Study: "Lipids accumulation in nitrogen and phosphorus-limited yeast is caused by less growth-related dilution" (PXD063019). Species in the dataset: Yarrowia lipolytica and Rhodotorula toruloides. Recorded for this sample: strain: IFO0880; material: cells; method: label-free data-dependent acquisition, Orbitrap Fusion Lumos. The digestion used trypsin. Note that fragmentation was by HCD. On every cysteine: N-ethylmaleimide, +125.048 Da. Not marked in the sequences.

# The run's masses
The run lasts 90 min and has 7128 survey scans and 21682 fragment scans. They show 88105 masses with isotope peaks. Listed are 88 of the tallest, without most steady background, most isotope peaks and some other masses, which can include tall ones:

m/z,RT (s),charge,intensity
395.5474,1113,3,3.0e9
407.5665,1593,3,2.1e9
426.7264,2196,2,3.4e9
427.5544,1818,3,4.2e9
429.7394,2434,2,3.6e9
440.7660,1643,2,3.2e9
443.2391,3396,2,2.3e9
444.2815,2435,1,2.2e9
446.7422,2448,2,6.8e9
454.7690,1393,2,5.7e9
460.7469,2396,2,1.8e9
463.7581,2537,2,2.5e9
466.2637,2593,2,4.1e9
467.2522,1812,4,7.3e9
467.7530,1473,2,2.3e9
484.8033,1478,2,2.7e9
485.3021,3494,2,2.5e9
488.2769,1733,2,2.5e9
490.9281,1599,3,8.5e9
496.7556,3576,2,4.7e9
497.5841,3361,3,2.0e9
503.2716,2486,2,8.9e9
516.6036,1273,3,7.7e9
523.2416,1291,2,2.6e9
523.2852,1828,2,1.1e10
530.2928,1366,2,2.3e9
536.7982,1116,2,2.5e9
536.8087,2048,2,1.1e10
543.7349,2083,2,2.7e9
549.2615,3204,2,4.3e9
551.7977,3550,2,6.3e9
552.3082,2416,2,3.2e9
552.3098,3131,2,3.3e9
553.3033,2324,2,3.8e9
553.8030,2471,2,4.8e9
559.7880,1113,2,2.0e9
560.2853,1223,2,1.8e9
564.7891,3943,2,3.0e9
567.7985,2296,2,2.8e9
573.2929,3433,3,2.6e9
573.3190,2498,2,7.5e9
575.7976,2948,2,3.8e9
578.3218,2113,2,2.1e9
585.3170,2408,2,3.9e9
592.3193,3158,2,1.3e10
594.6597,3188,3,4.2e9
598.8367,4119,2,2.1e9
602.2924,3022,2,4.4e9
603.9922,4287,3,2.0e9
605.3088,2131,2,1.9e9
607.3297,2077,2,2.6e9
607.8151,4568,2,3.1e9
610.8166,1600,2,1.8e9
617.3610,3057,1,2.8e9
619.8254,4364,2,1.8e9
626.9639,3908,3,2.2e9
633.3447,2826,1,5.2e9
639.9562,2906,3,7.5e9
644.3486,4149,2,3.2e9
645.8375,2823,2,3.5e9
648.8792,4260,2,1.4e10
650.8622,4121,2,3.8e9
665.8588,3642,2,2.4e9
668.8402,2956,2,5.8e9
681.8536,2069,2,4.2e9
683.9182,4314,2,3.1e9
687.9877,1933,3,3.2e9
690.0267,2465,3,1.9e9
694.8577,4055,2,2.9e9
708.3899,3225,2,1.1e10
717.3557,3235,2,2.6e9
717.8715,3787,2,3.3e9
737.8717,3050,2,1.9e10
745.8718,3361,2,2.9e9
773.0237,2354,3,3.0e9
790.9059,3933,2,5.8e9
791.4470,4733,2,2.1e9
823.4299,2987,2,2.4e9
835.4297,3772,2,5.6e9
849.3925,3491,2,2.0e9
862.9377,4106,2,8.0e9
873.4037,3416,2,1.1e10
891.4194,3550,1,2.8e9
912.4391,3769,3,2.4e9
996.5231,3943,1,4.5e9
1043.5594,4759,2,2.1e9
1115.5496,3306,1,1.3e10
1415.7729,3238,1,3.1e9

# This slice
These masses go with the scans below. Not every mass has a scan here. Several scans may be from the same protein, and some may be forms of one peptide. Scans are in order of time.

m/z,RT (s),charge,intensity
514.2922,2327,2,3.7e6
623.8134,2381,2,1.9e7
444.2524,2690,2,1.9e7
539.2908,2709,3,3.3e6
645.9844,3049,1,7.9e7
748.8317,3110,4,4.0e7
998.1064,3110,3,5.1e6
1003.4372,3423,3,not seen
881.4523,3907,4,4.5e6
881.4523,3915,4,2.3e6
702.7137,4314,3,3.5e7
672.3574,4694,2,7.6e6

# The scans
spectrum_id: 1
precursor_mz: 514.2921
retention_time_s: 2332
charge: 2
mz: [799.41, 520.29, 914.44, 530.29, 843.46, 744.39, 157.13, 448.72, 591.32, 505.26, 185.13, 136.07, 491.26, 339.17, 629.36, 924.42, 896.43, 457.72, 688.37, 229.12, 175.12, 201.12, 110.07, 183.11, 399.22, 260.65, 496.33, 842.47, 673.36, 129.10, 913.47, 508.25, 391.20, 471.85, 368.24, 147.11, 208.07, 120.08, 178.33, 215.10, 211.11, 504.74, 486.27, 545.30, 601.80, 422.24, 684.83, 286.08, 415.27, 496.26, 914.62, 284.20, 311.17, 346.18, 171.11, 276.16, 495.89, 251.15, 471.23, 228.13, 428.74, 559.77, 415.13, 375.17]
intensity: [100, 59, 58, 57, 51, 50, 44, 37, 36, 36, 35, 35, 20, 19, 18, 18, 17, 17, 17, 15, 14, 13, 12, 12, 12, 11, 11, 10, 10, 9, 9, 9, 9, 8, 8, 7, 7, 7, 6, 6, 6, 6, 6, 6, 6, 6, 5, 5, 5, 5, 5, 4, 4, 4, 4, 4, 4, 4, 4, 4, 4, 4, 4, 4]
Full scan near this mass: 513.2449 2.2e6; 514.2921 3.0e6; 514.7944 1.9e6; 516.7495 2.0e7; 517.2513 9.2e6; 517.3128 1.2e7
Peak annotations: 147.11 y1 +K; 530.29 y5; 629.36 y6 +V; 744.39 y7 +D; 843.46 y8 +V; 422.24 y8(2+); 185.13 b2 +AL; 284.20 b3 +V; 399.22 b4 +D; 129.10 y1-18; 157.13 a2
Best hit: ALVDVPAQSK, 98%
From: glutamate--tRNA ligase (FGENESH: predicted gene_13.274, A0A0K3CNL8)

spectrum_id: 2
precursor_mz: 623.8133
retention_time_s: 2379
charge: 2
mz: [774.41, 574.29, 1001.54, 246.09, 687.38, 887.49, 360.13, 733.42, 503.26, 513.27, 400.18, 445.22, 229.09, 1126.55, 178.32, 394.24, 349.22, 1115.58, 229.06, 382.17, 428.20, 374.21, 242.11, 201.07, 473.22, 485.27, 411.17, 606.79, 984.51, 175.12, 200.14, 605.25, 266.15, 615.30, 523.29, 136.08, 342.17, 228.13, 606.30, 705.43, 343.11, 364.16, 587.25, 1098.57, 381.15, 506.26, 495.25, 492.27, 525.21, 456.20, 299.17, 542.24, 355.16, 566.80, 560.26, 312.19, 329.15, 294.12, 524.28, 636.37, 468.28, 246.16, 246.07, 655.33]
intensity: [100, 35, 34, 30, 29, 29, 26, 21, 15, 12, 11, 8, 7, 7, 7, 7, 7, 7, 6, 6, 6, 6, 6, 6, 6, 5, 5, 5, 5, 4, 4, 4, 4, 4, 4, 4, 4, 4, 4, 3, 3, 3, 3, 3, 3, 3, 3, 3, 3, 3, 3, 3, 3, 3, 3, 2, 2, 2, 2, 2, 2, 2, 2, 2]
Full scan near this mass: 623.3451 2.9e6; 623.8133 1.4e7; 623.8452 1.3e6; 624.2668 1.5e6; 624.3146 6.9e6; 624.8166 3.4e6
Peak annotations: 175.12 y1 +R; 246.16 y2 +A; 374.21 y3 +Q; 503.26 y4 +E; 574.29 y5 +A; 687.38 y6 +L; 774.41 y7 +S; 887.49 y8 +L; 1001.54 y9 +N; 1115.58 y10 +N; 246.09 b2 +MN; 360.13 b3 +N; 473.22 b4 +L; 984.51 y9-17; 492.27 y9-18(2+); 229.06 b2-17; 343.11 b3-17; 542.24 b5-18; 655.33 b6-18; 445.22 a4; 615.30 precursor-17(2+); 200.14 int(NL-28); 228.13 int(NL); 229.09 int(NN); 329.15 int(AEQ); 342.17 int(NNL); 400.18 int(AEQA)
Best hit: MNNLSLAEQAR, 99%
From: BHLH domain-containing protein (FGENESH: predicted gene_5.282, A0A0K3CI37)

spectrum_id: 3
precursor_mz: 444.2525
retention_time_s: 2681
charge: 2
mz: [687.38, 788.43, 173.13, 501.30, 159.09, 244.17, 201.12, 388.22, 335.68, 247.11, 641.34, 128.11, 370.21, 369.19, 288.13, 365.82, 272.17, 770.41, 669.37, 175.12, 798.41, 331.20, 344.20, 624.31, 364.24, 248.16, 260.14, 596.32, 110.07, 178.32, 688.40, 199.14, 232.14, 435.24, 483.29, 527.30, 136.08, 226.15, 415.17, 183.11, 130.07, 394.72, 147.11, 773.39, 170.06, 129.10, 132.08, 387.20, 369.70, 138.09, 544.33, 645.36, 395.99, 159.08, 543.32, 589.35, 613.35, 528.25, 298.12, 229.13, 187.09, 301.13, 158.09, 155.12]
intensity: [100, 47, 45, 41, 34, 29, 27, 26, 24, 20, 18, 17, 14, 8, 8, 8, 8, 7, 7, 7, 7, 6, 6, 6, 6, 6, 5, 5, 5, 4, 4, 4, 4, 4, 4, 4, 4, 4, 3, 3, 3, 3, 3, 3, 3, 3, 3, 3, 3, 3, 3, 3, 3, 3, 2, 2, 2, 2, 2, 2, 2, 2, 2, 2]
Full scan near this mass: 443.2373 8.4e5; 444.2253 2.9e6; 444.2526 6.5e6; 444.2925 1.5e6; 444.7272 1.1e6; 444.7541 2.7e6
Peak annotations: 147.11 y1 +K; 244.17 y2 +P; 331.20 y3 +S; 388.22 y4 +G; 501.30 y5 +L; 687.38 y6 +W; 344.20 y6(2+); 788.43 y7 +T; 394.72 y7(2+); 201.12 b2 +VT; 387.20 b3 +W; 129.10 y1-18; 226.15 y2-18; 370.21 y4-18; 483.29 y5-18; 669.37 y6-18; 335.68 y6-17(2+); 770.41 y7-18; 183.11 b2-18; 369.19 b3-18; 173.13 a2; 435.24 precursor-18(2+); 260.14 int(TW-28); 288.13 int(TW); 159.09 W immonium
Best hit: VTWLGSPK, 99%
From: glutamate--tRNA ligase (FGENESH: predicted gene_13.274, A0A0K3CNL8)

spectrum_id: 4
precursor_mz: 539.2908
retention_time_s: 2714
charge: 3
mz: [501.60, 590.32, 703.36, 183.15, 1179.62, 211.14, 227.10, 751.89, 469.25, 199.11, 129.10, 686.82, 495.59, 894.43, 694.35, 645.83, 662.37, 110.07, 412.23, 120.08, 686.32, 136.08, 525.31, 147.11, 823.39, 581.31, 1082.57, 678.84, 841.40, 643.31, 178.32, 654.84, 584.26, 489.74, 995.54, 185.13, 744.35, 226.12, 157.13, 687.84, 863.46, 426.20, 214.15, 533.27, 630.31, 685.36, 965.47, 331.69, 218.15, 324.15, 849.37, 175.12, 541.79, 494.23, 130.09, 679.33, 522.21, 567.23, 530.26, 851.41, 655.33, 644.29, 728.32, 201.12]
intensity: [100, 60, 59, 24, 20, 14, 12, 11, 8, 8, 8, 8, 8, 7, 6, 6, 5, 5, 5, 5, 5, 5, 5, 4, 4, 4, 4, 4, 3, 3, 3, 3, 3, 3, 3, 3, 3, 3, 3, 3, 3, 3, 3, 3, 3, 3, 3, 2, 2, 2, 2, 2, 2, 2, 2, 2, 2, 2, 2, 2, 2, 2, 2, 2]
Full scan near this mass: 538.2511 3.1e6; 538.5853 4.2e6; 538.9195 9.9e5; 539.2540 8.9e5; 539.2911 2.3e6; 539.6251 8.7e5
Peak annotations: 147.11 y1 +K; 218.15 y2 +A; 412.23 y4 +GH; 525.31 y5 +I; 662.37 y6 +H; 331.69 y6(2+); 995.54 y9 +GYL; 1082.57 y10 +S; 541.79 y10(2+); 1179.62 y11 +P; 590.32 y11(2+); 654.84 y12(2+) +E; 703.36 y13(2+) +P; 469.25 y13(3+); 751.89 y14(2+) +P; 501.60 y14(3+); 211.14 b2 +LP; 841.40 b8; 129.10 y1-18; 130.09 y1-17; 201.12 y2-17; 581.31 y11-18(2+); 645.83 y12-18(2+); 694.35 y13-18(2+); 823.39 b8-18; 183.15 a2; 199.11 int(PE-28); 227.10 int(PE); 324.15 int(PPE); 110.07 H immonium; 136.08 Y immonium
Best hit: LPPEPSGYLHIGHAK, 99%
From: glutamate--tRNA ligase (FGENESH: predicted gene_13.274, A0A0K3CNL8)

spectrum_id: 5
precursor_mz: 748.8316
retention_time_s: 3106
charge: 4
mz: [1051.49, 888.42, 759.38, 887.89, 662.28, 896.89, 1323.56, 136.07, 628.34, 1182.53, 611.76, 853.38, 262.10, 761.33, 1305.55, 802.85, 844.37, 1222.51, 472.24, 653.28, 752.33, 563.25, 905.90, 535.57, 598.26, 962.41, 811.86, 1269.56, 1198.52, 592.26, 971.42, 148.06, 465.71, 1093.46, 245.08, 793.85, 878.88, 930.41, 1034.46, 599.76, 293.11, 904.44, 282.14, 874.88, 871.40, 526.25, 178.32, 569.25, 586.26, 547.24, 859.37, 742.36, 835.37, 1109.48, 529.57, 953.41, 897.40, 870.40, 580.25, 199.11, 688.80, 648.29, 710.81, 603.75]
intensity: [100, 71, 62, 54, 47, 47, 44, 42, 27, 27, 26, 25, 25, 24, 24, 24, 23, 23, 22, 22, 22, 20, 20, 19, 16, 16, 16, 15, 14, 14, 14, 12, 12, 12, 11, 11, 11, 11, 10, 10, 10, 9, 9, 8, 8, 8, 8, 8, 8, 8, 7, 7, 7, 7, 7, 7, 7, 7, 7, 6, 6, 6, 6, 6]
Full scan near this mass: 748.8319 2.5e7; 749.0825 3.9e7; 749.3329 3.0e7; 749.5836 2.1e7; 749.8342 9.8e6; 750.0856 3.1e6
Peak annotations: 148.06 y1 +E; 262.10 y2 +N; 472.24 y4 +PI; 628.34 y5 +R; 759.38 y6 +M; 888.42 y7 +E; 1051.49 y8 +Y; 526.25 y8(2+); 1182.53 y9 +M; 1269.56 y10 +S; 859.37 b8; 930.41 b9 +A; 465.71 b9(2+); 1093.46 b10 +Y; 547.24 b10(2+); 1222.51 b11 +E; 611.76 b11(2+); 1323.56 b12 +T; 662.28 b12(2+); 710.81 b13(2+) +P; 761.33 b14(2+) +T; 811.86 b15(2+) +T; 905.90 b17(2+) +TS; 971.42 b18(2+) +M; 245.08 y2-17; 742.36 y6-17; 871.40 y7-17; 1034.46 y8-17; 1305.55 b12-18; 653.28 b12-18(2+); 752.33 b14-18(2+); 802.85 b15-18(2+); 853.38 b16-18(2+); 896.89 b17-18(2+); 962.41 b18-18(2+); 199.11 int(TP); 293.11 int(YE); 580.25 int(YEMR); 136.07 Y immonium
Best hit: VDSPHGHEAYETPTTTSMYEMRPINE, 99%
From: glutamate--tRNA ligase (FGENESH: predicted gene_13.274, A0A0K3CNL8)

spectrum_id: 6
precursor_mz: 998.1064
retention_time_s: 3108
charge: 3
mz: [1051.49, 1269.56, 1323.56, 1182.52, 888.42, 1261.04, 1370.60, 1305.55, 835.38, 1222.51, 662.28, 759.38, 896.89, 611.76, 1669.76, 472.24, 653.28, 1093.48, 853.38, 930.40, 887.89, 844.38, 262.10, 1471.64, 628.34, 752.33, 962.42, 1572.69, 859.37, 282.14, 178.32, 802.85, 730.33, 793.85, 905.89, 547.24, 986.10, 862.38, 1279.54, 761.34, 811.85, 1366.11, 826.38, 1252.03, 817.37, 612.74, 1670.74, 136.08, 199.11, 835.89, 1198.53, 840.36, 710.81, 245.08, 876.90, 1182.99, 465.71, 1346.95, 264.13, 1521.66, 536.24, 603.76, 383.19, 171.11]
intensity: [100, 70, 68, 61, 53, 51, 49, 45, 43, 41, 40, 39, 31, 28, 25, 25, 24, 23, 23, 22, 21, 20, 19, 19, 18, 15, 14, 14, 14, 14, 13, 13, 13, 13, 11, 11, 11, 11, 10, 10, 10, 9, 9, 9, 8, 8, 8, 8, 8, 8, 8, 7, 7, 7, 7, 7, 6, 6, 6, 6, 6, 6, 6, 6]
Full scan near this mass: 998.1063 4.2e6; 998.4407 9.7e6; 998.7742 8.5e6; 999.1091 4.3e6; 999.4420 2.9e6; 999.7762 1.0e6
The same neutral mass as scan 5, in a different charge state and at about the same time. Shared peaks include scan 5's y2, y4, y5, y6, y7, y8, y9 and y10.
Peak annotations: 262.10 y2 +NE; 472.24 y4 +PI; 628.34 y5 +R; 759.38 y6 +M; 888.42 y7 +E; 1051.49 y8 +Y; 1182.52 y9 +M; 1269.56 y10 +S; 1370.60 y11 +T; 1471.64 y12 +T; 1572.69 y13 +T; 1669.76 y14 +P; 835.38 y14(2+); 536.24 b5; 730.33 b7 +GH; 859.37 b8 +E; 930.40 b9 +A; 465.71 b9(2+); 1093.48 b10 +Y; 547.24 b10(2+); 1222.51 b11 +E; 611.76 b11(2+); 1323.56 b12 +T; 662.28 b12(2+); 710.81 b13(2+) +P; 1521.66 b14 +T; 761.34 b14(2+); 811.85 b15(2+) +T; 862.38 b16(2+) +T; 905.89 b17(2+) +S; 1182.99 b21(2+); 1261.04 b22(2+) +R; 1366.11 b24(2+) +PI; 245.08 y2-17; 826.38 y14-18(2+); 876.90 y15-18(2+); 1305.55 b12-18; 653.28 b12-18(2+); 752.33 b14-18(2+); 802.85 b15-18(2+); 853.38 b16-18(2+); 896.89 b17-18(2+); 962.42 b18-18(2+); 1252.03 b22-18(2+); 171.11 int(TP-28); 199.11 int(TP); 136.08 Y immonium
Best hit: VDSPHGHEAYETPTTTSMYEMRPINE, 99%
From: glutamate--tRNA ligase (FGENESH: predicted gene_13.274, A0A0K3CNL8)

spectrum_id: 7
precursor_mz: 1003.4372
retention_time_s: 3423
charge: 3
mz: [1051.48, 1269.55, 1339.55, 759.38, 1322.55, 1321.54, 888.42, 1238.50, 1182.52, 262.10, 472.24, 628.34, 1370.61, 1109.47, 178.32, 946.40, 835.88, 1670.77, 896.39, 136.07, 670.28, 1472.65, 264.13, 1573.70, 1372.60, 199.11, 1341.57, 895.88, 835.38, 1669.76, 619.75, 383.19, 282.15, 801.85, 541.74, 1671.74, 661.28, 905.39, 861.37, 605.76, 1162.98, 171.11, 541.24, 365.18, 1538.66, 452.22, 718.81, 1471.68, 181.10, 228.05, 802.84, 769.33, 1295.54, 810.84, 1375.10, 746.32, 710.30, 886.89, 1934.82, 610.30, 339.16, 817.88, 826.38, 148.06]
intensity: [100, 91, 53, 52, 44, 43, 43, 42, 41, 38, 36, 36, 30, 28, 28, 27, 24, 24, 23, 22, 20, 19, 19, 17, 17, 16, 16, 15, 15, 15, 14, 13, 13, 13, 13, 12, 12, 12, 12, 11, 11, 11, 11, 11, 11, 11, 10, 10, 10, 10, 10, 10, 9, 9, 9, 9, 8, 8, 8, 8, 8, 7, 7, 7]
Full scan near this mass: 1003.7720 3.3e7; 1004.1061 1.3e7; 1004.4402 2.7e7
Peak annotations: 148.06 y1 +E; 262.10 y2 +N; 472.24 y4 +PI; 628.34 y5 +R; 759.38 y6 +M; 888.42 y7 +E; 1051.48 y8 +Y; 1182.52 y9 +M; 1269.55 y10 +S; 1370.61 y11 +T; 1669.76 y14 +PTT; 835.38 y14(2+); 746.32 b7; 946.40 b9 +EA; 1109.47 b10 +Y; 1238.50 b11 +E; 619.75 b11(2+); 1339.55 b12 +T; 670.28 b12(2+); 718.81 b13(2+) +P; 769.33 b14(2+) +T; 826.38 y14-18(2+); 1321.54 b12-18; 661.28 b12-18(2+); 810.84 b15-18(2+); 861.37 b16-18(2+); 171.11 int(TP-28); 181.10 int(TP-18); 199.11 int(TP); 136.07 Y immonium; 835.88 y14(2+) iso1; 1322.55 b12-18 iso1; 1670.77 y14 iso1
Best hit: VDSPHGH(ox)EAYETPTTTSMYEMRPINE, 35% / VDSPH(ox)GHEAYETPTTTSMYEMRPINE, 35% / anything else, 30%
Localization is not certain.
From: glutamate--tRNA ligase (FGENESH: predicted gene_13.274, A0A0K3CNL8), if the peptide is right

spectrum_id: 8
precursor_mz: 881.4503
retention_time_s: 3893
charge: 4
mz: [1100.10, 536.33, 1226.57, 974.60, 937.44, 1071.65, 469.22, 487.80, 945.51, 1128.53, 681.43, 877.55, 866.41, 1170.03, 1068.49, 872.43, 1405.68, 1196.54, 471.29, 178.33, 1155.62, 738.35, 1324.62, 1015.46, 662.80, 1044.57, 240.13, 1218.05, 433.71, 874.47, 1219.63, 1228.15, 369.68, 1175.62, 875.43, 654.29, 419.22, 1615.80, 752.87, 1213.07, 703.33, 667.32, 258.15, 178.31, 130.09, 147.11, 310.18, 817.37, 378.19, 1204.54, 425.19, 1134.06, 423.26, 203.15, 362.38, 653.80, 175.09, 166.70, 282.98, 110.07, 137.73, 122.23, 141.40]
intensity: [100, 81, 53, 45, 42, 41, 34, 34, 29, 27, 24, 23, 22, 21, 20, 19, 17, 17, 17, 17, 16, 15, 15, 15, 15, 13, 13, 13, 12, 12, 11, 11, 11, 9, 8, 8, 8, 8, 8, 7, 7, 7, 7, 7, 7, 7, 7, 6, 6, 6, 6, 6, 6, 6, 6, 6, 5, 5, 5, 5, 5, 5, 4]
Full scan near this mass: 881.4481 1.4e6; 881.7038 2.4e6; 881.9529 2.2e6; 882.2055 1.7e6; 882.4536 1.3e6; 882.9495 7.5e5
Peak annotations: 147.11 y1 +K; 471.29 y4 +PNL; 681.43 y6 +PL; 877.55 y8 +PV; 974.60 y9 +P; 487.80 y9(2+); 1071.65 y10 +P; 536.33 y10(2+); 1100.10 y21(2+); 1228.15 y23(2+) +QQ; 667.32 b6; 738.35 b7 +A; 369.68 b7(2+); 866.41 b8 +Q; 433.71 b8(2+); 937.44 b9 +A; 469.22 b9(2+); 1068.49 b10 +M; 1196.54 b11 +Q; 662.80 b12(2+) +Q; 1170.03 b22(2+); 1226.57 b23(2+) +L; 130.09 y1-17; 1155.62 y22-17(2+); 1219.63 y23-17(2+); 425.19 b8-17(2+); 653.80 b12-18(2+); 654.29 b12-17(2+); 1218.05 b23-17(2+); 110.07 H immonium
Best hit: HSLTNNAQAMQQPSQPHPGAQDLPPPVPLPNLK, 90%
From: BHLH domain-containing protein (FGENESH: predicted gene_5.282, A0A0K3CI37)

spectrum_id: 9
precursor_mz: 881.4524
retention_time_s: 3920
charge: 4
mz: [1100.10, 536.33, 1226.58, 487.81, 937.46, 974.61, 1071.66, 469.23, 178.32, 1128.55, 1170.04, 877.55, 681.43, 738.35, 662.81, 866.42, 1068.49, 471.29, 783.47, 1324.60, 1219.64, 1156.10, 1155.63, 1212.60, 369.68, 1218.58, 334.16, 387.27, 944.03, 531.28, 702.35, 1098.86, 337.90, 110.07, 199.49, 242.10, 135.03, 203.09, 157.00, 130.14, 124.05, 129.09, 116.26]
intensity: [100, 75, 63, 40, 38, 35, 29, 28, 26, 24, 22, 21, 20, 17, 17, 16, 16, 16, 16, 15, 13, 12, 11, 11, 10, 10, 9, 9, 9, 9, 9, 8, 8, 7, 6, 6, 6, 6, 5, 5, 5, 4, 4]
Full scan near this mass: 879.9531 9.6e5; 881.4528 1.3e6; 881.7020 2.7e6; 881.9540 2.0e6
Same precursor as scan 8 and at about the same time. Shared peaks include scan 8's y4, y6, y8, y9, y9(2+), y10, y10(2+) and y21(2+).
Peak annotations: 471.29 y4; 681.43 y6 +PL; 877.55 y8 +PV; 974.61 y9 +P; 487.81 y9(2+); 1071.66 y10 +P; 536.33 y10(2+); 944.03 y18(2+); 1100.10 y21(2+) +PSQ; 334.16 b6(2+); 738.35 b7 +A; 369.68 b7(2+); 866.42 b8 +Q; 937.46 b9 +A; 469.23 b9(2+); 1068.49 b10 +M; 1324.60 b12 +QQ; 662.81 b12(2+); 1170.04 b22(2+); 1226.58 b23(2+) +L; 1155.63 y22-17(2+); 1219.64 y23-17(2+); 203.09 int(AM); 110.07 H immonium
Best hit: HSLTNNAQAMQQPSQPHPGAQDLPPPVPLPNLK, 90%
From: BHLH domain-containing protein (FGENESH: predicted gene_5.282, A0A0K3CI37)

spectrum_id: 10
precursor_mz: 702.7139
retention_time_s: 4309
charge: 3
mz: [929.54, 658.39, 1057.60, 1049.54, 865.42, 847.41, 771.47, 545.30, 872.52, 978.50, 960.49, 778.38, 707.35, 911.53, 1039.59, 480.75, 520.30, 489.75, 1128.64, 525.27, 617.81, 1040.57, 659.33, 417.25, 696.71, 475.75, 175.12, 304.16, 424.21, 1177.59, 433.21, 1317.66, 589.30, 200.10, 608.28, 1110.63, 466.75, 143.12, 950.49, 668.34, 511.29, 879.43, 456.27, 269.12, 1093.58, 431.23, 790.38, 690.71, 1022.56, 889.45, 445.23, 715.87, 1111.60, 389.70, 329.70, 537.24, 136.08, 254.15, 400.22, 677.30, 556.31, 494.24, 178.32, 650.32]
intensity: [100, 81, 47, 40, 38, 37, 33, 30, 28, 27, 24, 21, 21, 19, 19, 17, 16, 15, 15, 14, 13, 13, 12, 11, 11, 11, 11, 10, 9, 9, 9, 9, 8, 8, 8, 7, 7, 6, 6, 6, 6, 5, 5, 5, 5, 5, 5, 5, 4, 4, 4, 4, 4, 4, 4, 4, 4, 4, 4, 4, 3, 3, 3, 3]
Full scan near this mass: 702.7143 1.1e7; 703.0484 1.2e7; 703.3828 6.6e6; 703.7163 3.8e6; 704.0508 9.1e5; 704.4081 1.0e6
Peak annotations: 175.12 y1 +R; 304.16 y2 +E; 417.25 y3 +L; 545.30 y4 +Q; 658.39 y5 +I; 329.70 y5(2+); 771.47 y6 +I; 872.52 y7 +T; 929.54 y8 +G; 1057.60 y9 +Q; 1128.64 y10 +A; 494.24 b5; 608.28 b6 +N; 707.35 b7 +V; 778.38 b8 +A; 389.70 b8(2+); 865.42 b9 +S; 433.21 b9(2+); 978.50 b10 +L; 489.75 b10(2+); 1049.54 b11 +A; 525.27 b11(2+); 1177.59 b12 +Q; 589.30 b12(2+); 617.81 b13(2+) +G; 668.34 b14(2+) +T; 400.22 y3-17; 911.53 y8-18; 456.27 y8-18(2+); 1039.59 y9-18; 1040.57 y9-17; 520.30 y9-18(2+); 1110.63 y10-18; 1111.60 y10-17; 556.31 y10-17(2+); 847.41 b9-18; 424.21 b9-18(2+); 960.49 b10-18; 480.75 b10-18(2+); 1317.66 b14-18; 659.33 b14-18(2+); 715.87 b15-18(2+); 143.12 a2; 696.71 precursor-18(3+); 200.10 int(AQ)
Best hit: AVADHNVASLAQGTIIQLER, 99%
From: glutamate--tRNA ligase (FGENESH: predicted gene_13.274, A0A0K3CNL8)

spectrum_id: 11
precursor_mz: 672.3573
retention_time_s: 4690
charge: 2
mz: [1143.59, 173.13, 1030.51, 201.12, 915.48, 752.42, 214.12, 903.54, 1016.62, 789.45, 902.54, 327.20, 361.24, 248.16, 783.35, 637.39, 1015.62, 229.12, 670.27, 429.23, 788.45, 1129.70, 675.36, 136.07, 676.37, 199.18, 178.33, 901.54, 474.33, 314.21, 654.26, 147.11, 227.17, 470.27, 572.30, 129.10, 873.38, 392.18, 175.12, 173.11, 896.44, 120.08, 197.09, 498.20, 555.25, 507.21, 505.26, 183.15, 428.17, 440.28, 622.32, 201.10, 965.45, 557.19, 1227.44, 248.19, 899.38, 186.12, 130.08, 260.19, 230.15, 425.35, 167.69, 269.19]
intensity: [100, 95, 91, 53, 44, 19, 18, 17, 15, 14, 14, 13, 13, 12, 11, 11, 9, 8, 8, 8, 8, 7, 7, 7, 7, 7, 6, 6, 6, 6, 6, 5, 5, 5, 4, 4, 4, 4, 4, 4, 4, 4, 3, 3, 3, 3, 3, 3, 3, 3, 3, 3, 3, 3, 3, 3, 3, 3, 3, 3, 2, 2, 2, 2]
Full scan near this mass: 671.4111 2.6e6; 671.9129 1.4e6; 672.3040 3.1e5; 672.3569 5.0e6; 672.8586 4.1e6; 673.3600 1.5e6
Peak annotations: 147.11 y1 +K; 248.16 y2 +T; 361.24 y3 +I; 474.33 y4 +L; 637.39 y5 +Y; 752.42 y6 +D; 915.48 y7 +Y; 1030.51 y8 +D; 1143.59 y9 +L; 572.30 y9(2+); 201.12 b2 +SL; 314.21 b3 +L; 429.23 b4 +D; 129.10 y1-18; 130.08 y1-17; 230.15 y2-18; 173.13 a2; 199.18 int(LL-28); 227.17 int(LL); 229.12 int(LD); 392.18 int(LDY); 505.26 int(LLDY); 507.21 int(LDYD); 555.25 int(YDYL); 557.19 int(DYDY); 136.07 Y immonium
Best hit: SLLDYDYLITK, 80% / SLIDYDYLITK, 20%
These differ only by I and L, which have the same mass.
From: glutamate--tRNA ligase (FGENESH: predicted gene_13.274, A0A0K3CNL8)

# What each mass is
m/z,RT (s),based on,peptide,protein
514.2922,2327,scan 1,ALVDVPAQSK,glutamate--tRNA ligase (A0A0K3CNL8)
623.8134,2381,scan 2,MNNLSLAEQAR,BHLH domain-containing protein (A0A0K3CI37)
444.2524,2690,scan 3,VTWLGSPK,glutamate--tRNA ligase (A0A0K3CNL8)
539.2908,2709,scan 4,LPPEPSGYLHIGHAK,glutamate--tRNA ligase (A0A0K3CNL8)
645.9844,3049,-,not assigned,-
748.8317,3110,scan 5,VDSPHGHEAYETPTTTSMYEMRPINE,glutamate--tRNA ligase (A0A0K3CNL8)
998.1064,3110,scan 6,VDSPHGHEAYETPTTTSMYEMRPINE,glutamate--tRNA ligase (A0A0K3CNL8)
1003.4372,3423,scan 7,VDSPHGH(ox)EAYETPTTTSMYEMRPINE (only a guess),"glutamate--tRNA ligase (A0A0K3CNL8), if the peptide is right"
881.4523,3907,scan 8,HSLTNNAQAMQQPSQPHPGAQDLPPPVPLPNLK,BHLH domain-containing protein (A0A0K3CI37)
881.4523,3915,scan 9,HSLTNNAQAMQQPSQPHPGAQDLPPPVPLPNLK,BHLH domain-containing protein (A0A0K3CI37)
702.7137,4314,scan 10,AVADHNVASLAQGTIIQLER,glutamate--tRNA ligase (A0A0K3CNL8)
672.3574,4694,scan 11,SLLDYDYLITK (I or L uncertain),glutamate--tRNA ligase (A0A0K3CNL8)

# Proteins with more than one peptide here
- Scans 1, 3, 4, 5, 6, 10 and 11: 6 peptides of glutamate--tRNA ligase (FGENESH: predicted gene_13.274, A0A0K3CNL8). These scans cover residues 173-182, 221-235, 634-641, 653-663, 686-705 and 810-835 of its 835 residues. Scan 7 may belong here too.
- Scans 2, 8 and 9: 2 peptides of BHLH domain-containing protein (FGENESH: predicted gene_5.282, A0A0K3CI37). These scans cover residues 190-222 and 270-280 of its 740 residues.